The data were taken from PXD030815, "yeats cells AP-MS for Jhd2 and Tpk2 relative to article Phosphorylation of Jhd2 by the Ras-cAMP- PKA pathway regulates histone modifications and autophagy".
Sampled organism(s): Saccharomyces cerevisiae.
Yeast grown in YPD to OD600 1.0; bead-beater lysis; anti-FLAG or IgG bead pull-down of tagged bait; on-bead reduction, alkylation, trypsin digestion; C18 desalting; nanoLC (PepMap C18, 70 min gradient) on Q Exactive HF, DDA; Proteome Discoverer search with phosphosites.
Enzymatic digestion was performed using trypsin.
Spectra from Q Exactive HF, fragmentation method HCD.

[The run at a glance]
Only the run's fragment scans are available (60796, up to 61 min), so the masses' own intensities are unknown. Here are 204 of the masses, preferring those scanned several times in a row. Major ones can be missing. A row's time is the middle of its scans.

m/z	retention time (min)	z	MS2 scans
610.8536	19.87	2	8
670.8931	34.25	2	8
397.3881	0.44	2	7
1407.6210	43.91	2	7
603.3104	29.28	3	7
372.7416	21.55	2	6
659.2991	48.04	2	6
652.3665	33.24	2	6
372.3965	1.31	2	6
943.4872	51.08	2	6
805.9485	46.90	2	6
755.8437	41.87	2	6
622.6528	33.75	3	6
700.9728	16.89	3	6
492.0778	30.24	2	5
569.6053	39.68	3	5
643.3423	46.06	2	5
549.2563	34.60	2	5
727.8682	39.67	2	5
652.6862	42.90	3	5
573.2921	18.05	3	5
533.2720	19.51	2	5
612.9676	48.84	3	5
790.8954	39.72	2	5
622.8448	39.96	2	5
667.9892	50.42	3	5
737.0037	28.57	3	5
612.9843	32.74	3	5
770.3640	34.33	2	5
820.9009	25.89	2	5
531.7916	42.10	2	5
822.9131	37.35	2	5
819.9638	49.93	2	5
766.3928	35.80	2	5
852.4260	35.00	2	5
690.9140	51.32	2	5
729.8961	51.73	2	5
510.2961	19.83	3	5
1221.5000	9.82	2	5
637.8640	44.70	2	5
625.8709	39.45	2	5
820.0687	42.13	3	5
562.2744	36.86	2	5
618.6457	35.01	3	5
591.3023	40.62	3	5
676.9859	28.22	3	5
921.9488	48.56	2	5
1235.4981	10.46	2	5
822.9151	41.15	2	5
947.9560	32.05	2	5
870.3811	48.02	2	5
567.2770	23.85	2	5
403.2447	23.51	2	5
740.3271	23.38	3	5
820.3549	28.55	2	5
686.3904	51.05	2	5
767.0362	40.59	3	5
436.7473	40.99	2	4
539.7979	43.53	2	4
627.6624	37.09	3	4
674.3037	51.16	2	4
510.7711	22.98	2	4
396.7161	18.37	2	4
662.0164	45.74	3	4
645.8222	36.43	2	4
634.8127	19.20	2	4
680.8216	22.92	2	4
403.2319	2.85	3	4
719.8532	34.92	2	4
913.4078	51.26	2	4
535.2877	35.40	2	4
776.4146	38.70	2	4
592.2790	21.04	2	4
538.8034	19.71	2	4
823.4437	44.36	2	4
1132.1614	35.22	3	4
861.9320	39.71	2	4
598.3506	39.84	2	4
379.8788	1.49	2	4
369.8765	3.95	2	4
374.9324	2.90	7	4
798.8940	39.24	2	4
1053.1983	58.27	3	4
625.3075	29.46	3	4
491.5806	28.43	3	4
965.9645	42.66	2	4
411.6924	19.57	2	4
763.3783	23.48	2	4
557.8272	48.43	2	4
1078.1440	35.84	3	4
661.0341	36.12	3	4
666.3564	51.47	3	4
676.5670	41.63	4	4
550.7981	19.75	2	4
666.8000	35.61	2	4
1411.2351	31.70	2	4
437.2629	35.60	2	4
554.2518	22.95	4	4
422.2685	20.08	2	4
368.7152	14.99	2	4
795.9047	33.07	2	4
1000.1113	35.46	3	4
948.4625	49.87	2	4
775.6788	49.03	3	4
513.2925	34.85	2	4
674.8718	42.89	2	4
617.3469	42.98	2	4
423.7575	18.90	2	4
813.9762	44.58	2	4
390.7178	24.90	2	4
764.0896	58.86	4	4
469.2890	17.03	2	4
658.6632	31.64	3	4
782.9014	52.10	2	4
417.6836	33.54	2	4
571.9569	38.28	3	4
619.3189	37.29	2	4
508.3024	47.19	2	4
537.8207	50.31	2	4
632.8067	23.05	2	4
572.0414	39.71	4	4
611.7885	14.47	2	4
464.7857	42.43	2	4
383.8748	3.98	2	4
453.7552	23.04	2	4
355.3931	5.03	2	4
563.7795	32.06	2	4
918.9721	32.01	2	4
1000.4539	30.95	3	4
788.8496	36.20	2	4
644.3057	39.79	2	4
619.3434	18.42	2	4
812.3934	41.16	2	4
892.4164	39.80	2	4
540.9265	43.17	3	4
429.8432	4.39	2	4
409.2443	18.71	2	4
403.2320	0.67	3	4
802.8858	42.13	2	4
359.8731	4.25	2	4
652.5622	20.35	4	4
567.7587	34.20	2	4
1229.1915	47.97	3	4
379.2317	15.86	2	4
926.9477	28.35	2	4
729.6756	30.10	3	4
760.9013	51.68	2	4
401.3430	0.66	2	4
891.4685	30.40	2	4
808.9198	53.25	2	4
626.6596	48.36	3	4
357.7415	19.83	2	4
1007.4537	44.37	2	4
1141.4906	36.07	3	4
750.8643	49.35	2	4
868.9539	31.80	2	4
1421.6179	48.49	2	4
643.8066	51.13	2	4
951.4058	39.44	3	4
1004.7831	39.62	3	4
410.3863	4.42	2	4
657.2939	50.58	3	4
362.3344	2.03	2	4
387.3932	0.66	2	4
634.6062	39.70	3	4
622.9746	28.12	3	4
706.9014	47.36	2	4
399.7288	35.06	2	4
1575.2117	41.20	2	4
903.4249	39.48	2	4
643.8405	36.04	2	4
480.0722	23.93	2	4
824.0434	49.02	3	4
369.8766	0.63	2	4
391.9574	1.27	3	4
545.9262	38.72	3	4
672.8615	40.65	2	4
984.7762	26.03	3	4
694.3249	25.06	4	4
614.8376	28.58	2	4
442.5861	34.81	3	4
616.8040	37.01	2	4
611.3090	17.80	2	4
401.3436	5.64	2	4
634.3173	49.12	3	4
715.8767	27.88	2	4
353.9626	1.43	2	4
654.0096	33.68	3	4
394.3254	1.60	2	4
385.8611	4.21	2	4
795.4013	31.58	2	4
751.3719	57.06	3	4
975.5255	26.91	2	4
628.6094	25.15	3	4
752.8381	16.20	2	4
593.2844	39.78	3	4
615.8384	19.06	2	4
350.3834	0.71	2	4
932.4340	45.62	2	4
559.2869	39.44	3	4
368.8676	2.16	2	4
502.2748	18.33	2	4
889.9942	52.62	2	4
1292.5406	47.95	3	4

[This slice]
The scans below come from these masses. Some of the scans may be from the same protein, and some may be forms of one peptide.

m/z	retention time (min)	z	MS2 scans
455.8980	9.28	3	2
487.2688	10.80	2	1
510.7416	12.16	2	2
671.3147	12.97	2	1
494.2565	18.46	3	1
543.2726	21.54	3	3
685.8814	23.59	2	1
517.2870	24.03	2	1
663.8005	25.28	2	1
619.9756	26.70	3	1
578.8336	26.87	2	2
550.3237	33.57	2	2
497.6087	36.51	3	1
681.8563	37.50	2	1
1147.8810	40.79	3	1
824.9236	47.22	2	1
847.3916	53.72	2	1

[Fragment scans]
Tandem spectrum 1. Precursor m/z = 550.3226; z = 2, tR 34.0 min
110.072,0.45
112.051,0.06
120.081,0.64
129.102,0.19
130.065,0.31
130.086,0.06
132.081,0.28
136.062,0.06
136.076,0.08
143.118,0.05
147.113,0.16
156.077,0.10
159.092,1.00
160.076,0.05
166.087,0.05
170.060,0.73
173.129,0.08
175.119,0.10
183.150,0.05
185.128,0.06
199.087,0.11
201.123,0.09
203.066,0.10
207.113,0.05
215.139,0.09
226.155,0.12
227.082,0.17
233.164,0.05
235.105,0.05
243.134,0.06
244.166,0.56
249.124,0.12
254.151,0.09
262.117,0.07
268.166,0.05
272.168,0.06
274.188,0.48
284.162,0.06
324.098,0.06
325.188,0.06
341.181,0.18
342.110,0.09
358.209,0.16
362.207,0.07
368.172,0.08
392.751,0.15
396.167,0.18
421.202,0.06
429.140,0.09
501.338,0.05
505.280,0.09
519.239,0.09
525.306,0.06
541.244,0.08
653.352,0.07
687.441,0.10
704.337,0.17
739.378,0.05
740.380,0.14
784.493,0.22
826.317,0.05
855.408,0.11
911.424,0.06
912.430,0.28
First choice: SDIPSVIQIK - highly likely, 90%
From: Probable ATP-dependent RNA helicase DHR1 (ECM16, Q04217)
Ions assigned: {"y1-H2O": 129.102, "y1-NH3": 130.086, "y1": 147.113, "b2": 203.066, "y7^2": 392.751, "y4": 501.338, "y6": 687.441, "y7": 784.493}

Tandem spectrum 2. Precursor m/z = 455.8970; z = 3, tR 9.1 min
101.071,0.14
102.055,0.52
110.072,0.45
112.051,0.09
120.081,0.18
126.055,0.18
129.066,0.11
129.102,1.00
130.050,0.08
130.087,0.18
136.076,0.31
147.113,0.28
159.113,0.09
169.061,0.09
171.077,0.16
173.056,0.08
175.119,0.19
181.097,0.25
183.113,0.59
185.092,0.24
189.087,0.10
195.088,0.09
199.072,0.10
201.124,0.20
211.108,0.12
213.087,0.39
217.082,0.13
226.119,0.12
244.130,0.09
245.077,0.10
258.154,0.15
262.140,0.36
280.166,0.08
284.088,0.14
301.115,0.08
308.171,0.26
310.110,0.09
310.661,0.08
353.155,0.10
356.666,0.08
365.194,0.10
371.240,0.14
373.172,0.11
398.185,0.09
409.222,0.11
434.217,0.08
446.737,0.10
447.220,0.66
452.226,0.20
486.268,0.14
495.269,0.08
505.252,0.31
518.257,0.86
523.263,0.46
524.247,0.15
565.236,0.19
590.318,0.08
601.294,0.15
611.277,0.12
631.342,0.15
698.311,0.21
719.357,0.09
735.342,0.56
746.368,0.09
First choice: AVHGSAPDIAGQDK - almost certain, 99%
From: Isocitrate dehydrogenase [NAD] subunit 2, mitochondrial (IDH2, P28241)
Ions assigned: {"imm(Q)": 101.071, "imm(H)": 110.072, "int. AG": 129.066, "y1-H2O": 129.102, "y1-NH3": 130.087, "y1": 147.113, "int. PD-CO": 185.092, "int. HG": 195.088, "int. PD": 213.087, "y2-H2O": 244.130, "y2": 262.140, "int. GQD": 301.115, "b3": 308.171, "b7^2": 310.661, "int. HGSA": 353.155, "b4": 365.194, "y3-NH3": 373.172, "b5-H2O": 434.217, "y4": 447.220, "b5": 452.226, "a6": 495.269, "b6-H2O": 505.252, "y5": 518.257, "b6": 523.263, "y6": 631.342, "b8": 735.342, "y7": 746.368}

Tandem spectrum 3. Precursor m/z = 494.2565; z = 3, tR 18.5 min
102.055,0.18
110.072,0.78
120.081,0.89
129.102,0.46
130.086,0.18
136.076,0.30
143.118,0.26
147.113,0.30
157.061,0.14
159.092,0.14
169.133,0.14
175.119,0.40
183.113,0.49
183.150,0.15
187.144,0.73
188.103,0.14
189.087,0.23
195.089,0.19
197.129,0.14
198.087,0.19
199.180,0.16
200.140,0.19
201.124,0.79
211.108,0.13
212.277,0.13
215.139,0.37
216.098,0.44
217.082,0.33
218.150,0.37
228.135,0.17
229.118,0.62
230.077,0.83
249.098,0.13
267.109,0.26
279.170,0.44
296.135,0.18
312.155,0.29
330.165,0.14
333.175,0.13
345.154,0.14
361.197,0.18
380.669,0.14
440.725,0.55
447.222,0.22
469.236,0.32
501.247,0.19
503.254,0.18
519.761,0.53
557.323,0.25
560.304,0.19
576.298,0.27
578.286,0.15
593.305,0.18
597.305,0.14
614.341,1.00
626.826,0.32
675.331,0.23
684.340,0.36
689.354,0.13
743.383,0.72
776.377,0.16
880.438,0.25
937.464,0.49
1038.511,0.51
First choice: IDTLTGHEGPVWR - almost certain, 99%
From: Protein transport protein SEC13 (SEC13, Q04491)
Ions assigned: {"imm(E)": 102.055, "imm(H)": 110.072, "imm(W)": 159.092, "int. PV-CO": 169.133, "y1": 175.119, "int. TL-CO": 187.144, "int. DT-CO": 189.087, "int. GH": 195.089, "int. PV": 197.129, "a2": 201.124, "b2-H2O": 211.108, "int. TL": 215.139, "int. DT": 217.082, "b2": 229.118, "int. HE-H2O": 249.098, "int. HE": 267.109, "int. TGH": 296.135, "b3-H2O": 312.155, "b3": 330.165, "y2": 361.197, "y7^2": 440.725, "y8^2": 469.236, "y9^2": 519.761, "y4": 557.323, "y10^2": 576.298, "y5": 614.341, "y11^2": 626.826, "y12-H2O^2": 675.331, "y12^2": 684.340, "y6": 743.383, "y7": 880.438, "y8": 937.464, "y9": 1038.511}

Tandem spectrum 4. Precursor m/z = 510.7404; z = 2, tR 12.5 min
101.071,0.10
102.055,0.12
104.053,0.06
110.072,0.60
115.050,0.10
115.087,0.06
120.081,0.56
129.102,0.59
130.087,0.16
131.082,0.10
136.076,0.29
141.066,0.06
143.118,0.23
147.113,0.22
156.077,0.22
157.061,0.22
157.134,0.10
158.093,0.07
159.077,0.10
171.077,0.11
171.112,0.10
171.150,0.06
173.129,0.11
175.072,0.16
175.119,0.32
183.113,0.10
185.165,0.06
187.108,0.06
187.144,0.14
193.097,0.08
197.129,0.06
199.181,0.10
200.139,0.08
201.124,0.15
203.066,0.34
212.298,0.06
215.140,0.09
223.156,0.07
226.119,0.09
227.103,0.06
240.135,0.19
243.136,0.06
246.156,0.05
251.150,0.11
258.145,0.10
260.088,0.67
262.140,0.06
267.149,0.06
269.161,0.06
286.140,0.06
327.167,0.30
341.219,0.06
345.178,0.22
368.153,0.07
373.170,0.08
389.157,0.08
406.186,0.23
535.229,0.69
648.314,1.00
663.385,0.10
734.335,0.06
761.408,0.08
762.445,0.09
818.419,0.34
First choice: SDGLIEC[Carbamidomethyl]AR - almost certain, 99%
From: tRNA (carboxymethyluridine(34)-5-O)-methyltransferase (TRM9, P49957)
Ions assigned: {"imm(E)": 102.055, "y1-NH3": 158.093, "a2": 175.072, "y1": 175.119, "b2": 203.066, "y2": 246.156, "b3": 260.088, "int. DGL": 286.140, "a4": 345.178, "b4": 373.170, "y3-NH3": 389.157, "y3": 406.186, "y4": 535.229, "y5": 648.314, "y7": 818.419}

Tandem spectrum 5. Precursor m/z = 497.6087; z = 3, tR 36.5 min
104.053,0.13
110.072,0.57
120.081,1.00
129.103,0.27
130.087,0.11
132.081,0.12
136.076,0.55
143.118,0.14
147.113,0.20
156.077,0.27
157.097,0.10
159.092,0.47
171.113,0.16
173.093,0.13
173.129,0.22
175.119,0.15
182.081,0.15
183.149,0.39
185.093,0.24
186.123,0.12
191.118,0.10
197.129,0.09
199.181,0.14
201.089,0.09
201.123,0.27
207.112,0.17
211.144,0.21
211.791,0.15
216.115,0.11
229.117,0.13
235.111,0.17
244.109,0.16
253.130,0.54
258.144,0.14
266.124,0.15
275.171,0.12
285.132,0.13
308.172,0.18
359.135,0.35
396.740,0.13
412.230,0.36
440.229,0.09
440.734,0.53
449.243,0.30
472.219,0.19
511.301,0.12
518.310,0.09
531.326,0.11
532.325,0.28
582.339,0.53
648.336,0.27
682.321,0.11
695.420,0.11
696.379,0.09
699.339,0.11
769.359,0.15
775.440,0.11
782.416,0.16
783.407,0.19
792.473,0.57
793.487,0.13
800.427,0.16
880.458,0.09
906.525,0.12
First choice: IGWDLNPIAVHQK - almost certain, 99%
From: Probable ATP-dependent RNA helicase DHR1 (ECM16, Q04217)
Ions assigned: {"imm(H)": 110.072, "y1-H2O": 129.103, "y1-NH3": 130.087, "a2": 143.118, "y1": 147.113, "imm(W)": 159.092, "b2": 171.113, "y2-NH3": 258.144, "y2": 275.171, "int. AVH": 308.172, "int. GWD": 359.135, "y7^2": 396.740, "y3": 412.230, "b4": 472.219, "y4": 511.301, "int. PIAVH": 518.310, "y5": 582.339, "b6-NH3": 682.321, "y6": 695.420, "b6": 699.339, "y7-NH3": 775.440, "y7": 792.473, "y8": 906.525}

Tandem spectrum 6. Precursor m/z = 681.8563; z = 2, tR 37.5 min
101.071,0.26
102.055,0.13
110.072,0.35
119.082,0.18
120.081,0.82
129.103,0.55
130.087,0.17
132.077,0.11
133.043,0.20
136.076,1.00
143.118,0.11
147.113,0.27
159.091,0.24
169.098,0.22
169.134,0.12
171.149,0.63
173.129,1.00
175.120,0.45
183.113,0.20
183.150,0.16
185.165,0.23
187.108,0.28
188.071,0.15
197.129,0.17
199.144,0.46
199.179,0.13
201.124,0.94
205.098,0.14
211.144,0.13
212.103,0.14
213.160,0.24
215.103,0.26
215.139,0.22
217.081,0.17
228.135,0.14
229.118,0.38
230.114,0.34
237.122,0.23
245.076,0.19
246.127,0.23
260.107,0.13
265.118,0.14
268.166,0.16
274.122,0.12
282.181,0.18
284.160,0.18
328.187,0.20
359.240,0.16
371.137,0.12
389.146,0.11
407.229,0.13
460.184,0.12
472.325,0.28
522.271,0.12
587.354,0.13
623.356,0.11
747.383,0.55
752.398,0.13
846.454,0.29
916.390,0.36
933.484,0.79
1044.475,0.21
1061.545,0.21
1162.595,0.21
First choice: SLTQSVC[Carbamidomethyl]DLALR - almost certain, 99%
From: Proteasome subunit alpha type-5 (PUP2, P32379)
Ions assigned: {"imm(Q)": 101.071, "imm(C(cam))": 133.043, "a2": 173.129, "y1": 175.120, "b2-H2O": 183.113, "b2": 201.124, "b3-H2O": 284.160, "y3": 359.240, "int. C[Carbamidomethyl]DLA": 460.184, "y4": 472.325, "y9-H2O^2": 522.271, "y5": 587.354, "y6": 747.383, "y7": 846.454, "y8": 933.484, "y9": 1061.545, "y10": 1162.595}

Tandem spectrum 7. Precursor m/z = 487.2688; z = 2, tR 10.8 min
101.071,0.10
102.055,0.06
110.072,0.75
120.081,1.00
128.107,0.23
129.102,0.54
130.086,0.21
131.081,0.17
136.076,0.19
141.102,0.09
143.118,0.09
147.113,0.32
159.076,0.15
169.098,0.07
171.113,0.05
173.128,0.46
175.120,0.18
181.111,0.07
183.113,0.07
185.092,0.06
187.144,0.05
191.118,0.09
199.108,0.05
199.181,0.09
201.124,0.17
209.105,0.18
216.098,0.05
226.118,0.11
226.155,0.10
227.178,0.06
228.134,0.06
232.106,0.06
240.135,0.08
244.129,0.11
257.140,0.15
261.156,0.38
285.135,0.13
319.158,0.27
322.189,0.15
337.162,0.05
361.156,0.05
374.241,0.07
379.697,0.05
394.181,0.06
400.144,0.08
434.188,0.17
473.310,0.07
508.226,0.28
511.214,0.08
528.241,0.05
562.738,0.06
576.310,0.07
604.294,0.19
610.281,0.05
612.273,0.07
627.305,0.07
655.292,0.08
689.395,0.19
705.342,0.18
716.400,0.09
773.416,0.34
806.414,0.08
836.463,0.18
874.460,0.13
First choice: VTGGADNLVK - almost certain, 99%
From: Protein transport protein SEC13 (SEC13, Q04491)
Ions assigned: {"y1-H2O": 129.102, "y1-NH3": 130.086, "y1": 147.113, "a2": 173.128, "b2-H2O": 183.113, "b2": 201.124, "b3-H2O": 240.135, "y4": 473.310, "y7": 716.400, "y8": 773.416, "y9": 874.460}

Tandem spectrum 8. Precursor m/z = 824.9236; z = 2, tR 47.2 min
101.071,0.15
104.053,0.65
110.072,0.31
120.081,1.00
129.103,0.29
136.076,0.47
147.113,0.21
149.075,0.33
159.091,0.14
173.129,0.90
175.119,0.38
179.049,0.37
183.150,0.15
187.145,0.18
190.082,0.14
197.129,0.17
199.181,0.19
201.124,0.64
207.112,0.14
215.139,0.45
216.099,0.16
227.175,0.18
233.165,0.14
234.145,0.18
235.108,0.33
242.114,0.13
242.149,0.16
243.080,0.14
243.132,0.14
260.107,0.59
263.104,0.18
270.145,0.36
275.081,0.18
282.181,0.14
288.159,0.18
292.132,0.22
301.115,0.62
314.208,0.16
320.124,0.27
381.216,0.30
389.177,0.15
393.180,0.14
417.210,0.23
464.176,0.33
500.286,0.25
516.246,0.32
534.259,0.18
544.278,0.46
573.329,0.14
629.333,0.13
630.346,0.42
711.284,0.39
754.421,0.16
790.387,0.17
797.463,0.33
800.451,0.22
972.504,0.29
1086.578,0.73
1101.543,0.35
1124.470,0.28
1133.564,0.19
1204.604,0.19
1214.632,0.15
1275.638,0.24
First choice: TVSFIEGDGIGPEISK - almost certain, 99%
From: Isocitrate dehydrogenase [NAD] subunit 2, mitochondrial (IDH2, P28241)
Ions assigned: {"imm(F)": 120.081, "y1-H2O": 129.103, "y1": 147.113, "a2": 173.129, "b2": 201.124, "y2": 234.145, "b3-H2O": 270.145, "b3": 288.159, "b4-H2O": 417.210, "y5": 573.329, "y6": 630.346, "y8": 800.451, "y10": 972.504, "y11": 1101.543, "y12": 1214.632}

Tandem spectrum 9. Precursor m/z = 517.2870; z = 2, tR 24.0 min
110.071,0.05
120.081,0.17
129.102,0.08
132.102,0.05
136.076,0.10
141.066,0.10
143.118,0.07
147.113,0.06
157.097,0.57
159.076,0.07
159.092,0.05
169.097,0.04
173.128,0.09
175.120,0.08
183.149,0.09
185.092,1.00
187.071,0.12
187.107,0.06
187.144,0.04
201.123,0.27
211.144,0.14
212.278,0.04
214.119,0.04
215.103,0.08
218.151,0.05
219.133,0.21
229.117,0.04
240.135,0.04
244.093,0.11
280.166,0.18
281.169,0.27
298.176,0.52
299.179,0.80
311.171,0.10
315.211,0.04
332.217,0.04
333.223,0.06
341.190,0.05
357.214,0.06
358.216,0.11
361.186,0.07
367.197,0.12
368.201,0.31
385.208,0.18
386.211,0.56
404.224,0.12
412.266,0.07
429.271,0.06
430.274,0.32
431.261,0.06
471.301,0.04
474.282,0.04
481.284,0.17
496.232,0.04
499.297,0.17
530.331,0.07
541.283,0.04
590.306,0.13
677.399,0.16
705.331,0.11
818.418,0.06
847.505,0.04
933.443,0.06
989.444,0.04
First choice: ADGLFVNVAK - highly likely, 90%
From: Isocitrate dehydrogenase [NAD] subunit 2, mitochondrial (IDH2, P28241)
Ions assigned: {"imm(F)": 120.081, "y1-H2O": 129.102, "y1": 147.113, "a2": 159.076, "b2": 187.071, "y2-NH3": 201.123, "y2": 218.151, "b3": 244.093, "y4": 431.261, "y5": 530.331, "y6": 677.399, "y8": 847.505}

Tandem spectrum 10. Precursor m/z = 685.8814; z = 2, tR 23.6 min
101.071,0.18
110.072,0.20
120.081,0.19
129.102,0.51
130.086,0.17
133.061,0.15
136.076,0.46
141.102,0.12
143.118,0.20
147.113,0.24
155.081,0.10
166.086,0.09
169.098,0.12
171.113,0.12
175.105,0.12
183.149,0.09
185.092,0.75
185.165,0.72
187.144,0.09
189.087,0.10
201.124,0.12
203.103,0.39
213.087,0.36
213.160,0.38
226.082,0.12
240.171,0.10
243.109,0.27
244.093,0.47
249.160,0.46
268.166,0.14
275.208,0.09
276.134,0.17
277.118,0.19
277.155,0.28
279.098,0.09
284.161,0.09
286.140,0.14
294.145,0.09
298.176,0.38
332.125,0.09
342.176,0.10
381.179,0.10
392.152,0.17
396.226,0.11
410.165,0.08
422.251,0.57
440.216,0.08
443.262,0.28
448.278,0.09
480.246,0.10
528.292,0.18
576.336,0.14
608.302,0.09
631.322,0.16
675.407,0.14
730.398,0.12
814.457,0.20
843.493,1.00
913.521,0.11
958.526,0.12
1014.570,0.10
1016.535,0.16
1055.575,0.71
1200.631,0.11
First choice: TTIPDPAVQSITK - almost certain, 99%
From: Isocitrate dehydrogenase [NAD] subunit 2, mitochondrial (IDH2, P28241)
Ions assigned: {"imm(Q)": 101.071, "y1-H2O": 129.102, "y1-NH3": 130.086, "y1": 147.113, "b2-H2O": 185.092, "b2": 203.103, "int. PAV": 268.166, "b3-H2O": 298.176, "int. PDPA": 381.179, "int. PAVQ": 396.226, "y8^2": 422.251, "y4": 448.278, "int. PDPAV": 480.246, "y10^2": 528.292, "y5": 576.336, "int. PDPAVQ": 608.302, "y6": 675.407, "y8": 843.493, "y9": 958.526, "y10": 1055.575}

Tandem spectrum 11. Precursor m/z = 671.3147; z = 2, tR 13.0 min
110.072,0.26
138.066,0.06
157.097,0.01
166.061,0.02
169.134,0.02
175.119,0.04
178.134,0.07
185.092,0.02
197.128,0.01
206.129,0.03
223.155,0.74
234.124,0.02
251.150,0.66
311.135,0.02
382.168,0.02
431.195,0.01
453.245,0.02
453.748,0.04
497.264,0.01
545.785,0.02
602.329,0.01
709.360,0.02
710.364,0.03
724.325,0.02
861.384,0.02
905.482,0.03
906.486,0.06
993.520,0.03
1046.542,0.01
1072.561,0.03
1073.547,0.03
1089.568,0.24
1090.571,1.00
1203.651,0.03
First choice: [Gln->pyro-Glu]-QAGAAVHSEGFER - highly likely, 90%
From: tRNA (carboxymethyluridine(34)-5-O)-methyltransferase (TRM9, P49957)
Ions assigned: {"imm(H)": 110.072, "y1": 175.119, "b4": 311.135, "b5": 382.168, "y7^2": 431.195, "y6": 724.325, "y7": 861.384}

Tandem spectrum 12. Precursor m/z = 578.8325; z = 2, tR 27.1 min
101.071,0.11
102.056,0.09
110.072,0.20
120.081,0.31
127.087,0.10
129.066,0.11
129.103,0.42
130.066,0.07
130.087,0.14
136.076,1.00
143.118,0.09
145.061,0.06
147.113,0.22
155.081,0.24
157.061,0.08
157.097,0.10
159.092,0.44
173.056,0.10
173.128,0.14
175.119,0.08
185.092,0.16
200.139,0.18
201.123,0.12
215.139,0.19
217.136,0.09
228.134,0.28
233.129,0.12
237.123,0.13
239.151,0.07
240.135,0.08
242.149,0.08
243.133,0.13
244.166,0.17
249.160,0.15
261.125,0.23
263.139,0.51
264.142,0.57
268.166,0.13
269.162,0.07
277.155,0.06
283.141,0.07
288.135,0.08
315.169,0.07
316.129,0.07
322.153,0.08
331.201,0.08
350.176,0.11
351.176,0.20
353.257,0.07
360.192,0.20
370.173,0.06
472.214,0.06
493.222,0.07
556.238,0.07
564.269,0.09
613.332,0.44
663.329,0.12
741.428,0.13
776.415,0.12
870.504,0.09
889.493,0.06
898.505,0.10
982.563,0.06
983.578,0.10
First choice: GPLLLVASSDGK - highly likely, 90%
From: Protein transport protein SEC13 (SEC13, Q04491)
Ions assigned: {"a2": 127.087, "y1-H2O": 129.103, "y1-NH3": 130.087, "y1": 147.113, "b2": 155.081, "b3": 268.166, "y5": 493.222, "y7": 663.329, "y8": 776.415, "y9": 889.493}

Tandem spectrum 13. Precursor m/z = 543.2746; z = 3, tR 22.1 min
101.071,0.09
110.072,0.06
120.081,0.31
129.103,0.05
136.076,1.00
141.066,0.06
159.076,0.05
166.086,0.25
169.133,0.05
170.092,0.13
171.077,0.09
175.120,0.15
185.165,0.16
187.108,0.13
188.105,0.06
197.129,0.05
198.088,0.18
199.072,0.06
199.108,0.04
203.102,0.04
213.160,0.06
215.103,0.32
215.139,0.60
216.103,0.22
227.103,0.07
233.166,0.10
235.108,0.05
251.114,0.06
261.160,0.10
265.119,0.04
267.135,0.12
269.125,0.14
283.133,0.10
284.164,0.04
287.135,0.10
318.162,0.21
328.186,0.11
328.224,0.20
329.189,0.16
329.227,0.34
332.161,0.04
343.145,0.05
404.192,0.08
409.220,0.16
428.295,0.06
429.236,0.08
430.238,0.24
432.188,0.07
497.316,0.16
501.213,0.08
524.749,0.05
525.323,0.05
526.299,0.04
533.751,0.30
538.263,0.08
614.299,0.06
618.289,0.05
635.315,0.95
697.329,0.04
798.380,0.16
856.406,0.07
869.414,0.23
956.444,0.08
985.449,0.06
First choice: VLESTLEGHSDWVR - more likely than not, 70%
From: Protein transport protein SEC13 (SEC13, Q04491), if the peptide is right
Ions assigned: {"imm(H)": 110.072, "y1": 175.120, "a2": 185.165, "b2": 213.160, "b4": 429.236, "y7": 856.406, "y8": 985.449}

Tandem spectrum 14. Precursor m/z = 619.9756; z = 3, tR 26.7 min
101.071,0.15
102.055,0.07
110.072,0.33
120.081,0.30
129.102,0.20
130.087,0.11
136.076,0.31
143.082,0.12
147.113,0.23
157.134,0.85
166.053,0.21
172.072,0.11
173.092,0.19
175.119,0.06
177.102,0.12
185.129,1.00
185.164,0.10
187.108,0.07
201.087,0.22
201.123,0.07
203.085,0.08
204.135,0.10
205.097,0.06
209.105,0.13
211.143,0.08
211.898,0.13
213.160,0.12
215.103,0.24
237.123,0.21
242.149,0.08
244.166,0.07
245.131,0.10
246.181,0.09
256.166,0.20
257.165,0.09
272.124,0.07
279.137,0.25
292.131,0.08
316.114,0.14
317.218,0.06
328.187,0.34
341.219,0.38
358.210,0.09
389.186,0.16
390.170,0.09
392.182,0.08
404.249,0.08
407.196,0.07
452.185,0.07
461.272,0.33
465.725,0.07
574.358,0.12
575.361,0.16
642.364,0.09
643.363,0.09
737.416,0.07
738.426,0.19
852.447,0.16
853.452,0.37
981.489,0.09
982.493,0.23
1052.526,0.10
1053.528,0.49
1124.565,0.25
First choice: AHNELIHDAVLDYYGK - more likely than not, 70%
From: Protein transport protein SEC13 (SEC13, Q04491), if the peptide is right
Ions assigned: {"imm(E)": 102.055, "imm(H)": 110.072, "y1-H2O": 129.102, "y1-NH3": 130.087, "imm(Y)": 136.076, "y1": 147.113, "y2-NH3": 187.108, "y2": 204.135, "b2": 209.105, "b4": 452.185, "b8^2": 465.725}

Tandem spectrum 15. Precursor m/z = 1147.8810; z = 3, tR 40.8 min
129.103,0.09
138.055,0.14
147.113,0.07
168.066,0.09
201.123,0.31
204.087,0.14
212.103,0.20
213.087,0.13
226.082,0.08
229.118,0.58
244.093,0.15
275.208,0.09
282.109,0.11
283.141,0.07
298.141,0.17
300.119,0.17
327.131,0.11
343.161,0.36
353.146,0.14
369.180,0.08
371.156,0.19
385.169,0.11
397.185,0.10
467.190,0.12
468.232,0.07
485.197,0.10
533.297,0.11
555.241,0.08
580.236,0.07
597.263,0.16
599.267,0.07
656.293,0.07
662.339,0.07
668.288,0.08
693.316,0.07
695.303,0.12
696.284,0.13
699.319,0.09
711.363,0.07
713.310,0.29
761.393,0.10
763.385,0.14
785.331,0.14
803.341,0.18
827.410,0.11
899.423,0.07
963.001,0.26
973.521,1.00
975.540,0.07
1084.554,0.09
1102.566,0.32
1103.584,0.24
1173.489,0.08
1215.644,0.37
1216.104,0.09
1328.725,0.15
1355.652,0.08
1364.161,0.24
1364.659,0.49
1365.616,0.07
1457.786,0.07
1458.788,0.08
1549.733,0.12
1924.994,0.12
First choice: VENPDSAPAESSTTEPNANAEILEPLTEEEKK isolated at M+2 - highly likely, 90%
From: Probable ATP-dependent RNA helicase DHR1 (ECM16, Q04217)
Ions assigned: {"y1-H2O": 129.103, "y1": 147.113, "a2": 201.123, "int. NP": 212.103, "int. PD": 213.087, "int. EN-H2O": 226.082, "b2": 229.118, "int. EN": 244.093, "y2": 275.208, "int. PDS-H2O": 282.109, "int. PNA": 283.141, "int. PAE": 298.141, "int. PDS": 300.119, "int. NPD": 327.131, "b3": 343.161, "int. APAE": 369.180, "int. PDSA": 371.156, "int. PAES": 385.169, "int. PNAN": 397.185, "y4": 533.297, "b5": 555.241, "int. PNANAE": 597.263, "y5": 662.339, "b7-H2O": 695.303, "b7-NH3": 696.284, "int. PLTEEE": 699.319, "b7": 713.310, "y6": 763.385, "y17^2": 963.001, "y8": 973.521, "y9-H2O": 1084.554, "y9": 1102.566, "y10": 1215.644, "y11": 1328.725, "y25-NH3^2": 1355.652, "y25^2": 1364.161, "y25^2 iso1": 1364.659, "y12": 1457.786, "y12 iso1": 1458.788, "y17": 1924.994}

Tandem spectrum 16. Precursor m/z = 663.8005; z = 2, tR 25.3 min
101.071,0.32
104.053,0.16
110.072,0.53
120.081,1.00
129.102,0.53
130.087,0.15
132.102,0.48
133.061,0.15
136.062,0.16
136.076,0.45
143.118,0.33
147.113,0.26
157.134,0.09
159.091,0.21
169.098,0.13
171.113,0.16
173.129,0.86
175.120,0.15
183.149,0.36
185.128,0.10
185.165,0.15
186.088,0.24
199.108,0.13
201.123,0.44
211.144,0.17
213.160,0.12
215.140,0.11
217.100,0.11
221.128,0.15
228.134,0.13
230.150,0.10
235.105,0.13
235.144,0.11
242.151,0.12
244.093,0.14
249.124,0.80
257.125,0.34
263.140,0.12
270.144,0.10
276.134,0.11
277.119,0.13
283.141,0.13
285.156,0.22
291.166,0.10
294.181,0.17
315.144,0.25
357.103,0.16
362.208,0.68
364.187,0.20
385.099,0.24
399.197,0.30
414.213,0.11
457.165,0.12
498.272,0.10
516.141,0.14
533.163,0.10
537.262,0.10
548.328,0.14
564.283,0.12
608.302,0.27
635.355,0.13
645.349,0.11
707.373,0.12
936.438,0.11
First choice: FDQNDVANEFK - almost certain, 99%
From: Probable ATP-dependent RNA helicase DHR1 (ECM16, Q04217)
Ions assigned: {"imm(Q)": 101.071, "imm(F)": 120.081, "y1-H2O": 129.102, "y1-NH3": 130.087, "y1": 147.113, "a2": 235.105, "y2": 294.181, "y4": 537.262, "y5": 608.302, "y6": 707.373, "y8": 936.438}

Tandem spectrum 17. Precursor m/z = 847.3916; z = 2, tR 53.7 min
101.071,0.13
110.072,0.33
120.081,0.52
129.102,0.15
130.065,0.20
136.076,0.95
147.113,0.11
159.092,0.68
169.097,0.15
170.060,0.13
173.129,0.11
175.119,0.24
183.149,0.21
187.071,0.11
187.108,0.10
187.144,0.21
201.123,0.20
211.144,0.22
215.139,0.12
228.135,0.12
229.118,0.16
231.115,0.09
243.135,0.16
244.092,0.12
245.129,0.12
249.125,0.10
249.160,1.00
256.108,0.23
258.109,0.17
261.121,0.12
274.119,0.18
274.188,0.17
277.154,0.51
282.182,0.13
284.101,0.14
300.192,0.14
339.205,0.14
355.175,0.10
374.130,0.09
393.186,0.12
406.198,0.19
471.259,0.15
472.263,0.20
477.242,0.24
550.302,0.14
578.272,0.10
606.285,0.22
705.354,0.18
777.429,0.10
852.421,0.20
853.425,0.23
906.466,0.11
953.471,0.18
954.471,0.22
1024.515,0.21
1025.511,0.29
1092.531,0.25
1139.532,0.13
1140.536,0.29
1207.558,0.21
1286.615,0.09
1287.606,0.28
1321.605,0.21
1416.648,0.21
First choice: WSVNN[Deamidated]GEENLFEVR - almost certain, 99%
From: DNA-directed RNA polymerase I subunit RPA135 (RPA135, P22138)
Ions assigned: {"imm(F)": 120.081, "imm(W)": 159.092, "y1": 175.119, "b2-H2O": 256.108, "b2": 274.119, "y2": 274.188, "b3-H2O": 355.175, "y4": 550.302, "y6": 777.429, "y7": 906.466, "y9": 1092.531, "y10": 1207.558, "y11": 1321.605}

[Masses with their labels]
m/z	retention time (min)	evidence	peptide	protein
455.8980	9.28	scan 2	AVHGSAPDIAGQDK	IDH2
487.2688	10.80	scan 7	VTGGADNLVK	SEC13
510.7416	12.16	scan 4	SDGLIEC[Carbamidomethyl]AR	TRM9
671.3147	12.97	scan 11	[Gln->pyro-Glu]-QAGAAVHSEGFER	TRM9
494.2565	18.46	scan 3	IDTLTGHEGPVWR	SEC13
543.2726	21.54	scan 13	VLESTLEGHSDWVR (uncertain)	SEC13, if the peptide is right
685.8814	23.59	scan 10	TTIPDPAVQSITK	IDH2
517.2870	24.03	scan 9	ADGLFVNVAK	IDH2
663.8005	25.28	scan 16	FDQNDVANEFK	ECM16
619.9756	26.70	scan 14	AHNELIHDAVLDYYGK (uncertain)	SEC13, if the peptide is right
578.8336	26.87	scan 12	GPLLLVASSDGK	SEC13
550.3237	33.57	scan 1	SDIPSVIQIK	ECM16
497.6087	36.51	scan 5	IGWDLNPIAVHQK	ECM16
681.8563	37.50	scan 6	SLTQSVC[Carbamidomethyl]DLALR	PUP2
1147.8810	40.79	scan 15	VENPDSAPAESSTTEPNANAEILEPLTEEEKK isolated at M+2	ECM16
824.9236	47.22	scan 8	TVSFIEGDGIGPEISK	IDH2
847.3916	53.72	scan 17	WSVNN[Deamidated]GEENLFEVR	RPA135

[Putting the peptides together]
- Scans 1, 5, 15 and 16: 4 peptides of Probable ATP-dependent RNA helicase DHR1 (ECM16, Q04217). These scans cover residues 41-72, 309-319, 1069-1078 and 1227-1239 of its 1267 residues.
- Scans 2, 8, 9 and 10: 4 peptides of Isocitrate dehydrogenase [NAD] subunit 2, mitochondrial (IDH2, P28241). These scans cover residues 38-53, 82-94, 211-220 and 294-307 of its 369 residues.
- Scans 3, 7 and 12: 3 peptides of Protein transport protein SEC13 (SEC13, Q04491). These scans cover residues 46-58, 113-124 and 174-183 of its 297 residues. Scans 13 and 14 may belong here too.
- Scans 4 and 11: 2 peptides of tRNA (carboxymethyluridine(34)-5-O)-methyltransferase (TRM9, P49957). These scans cover residues 74-82 and 257-269 of its 279 residues.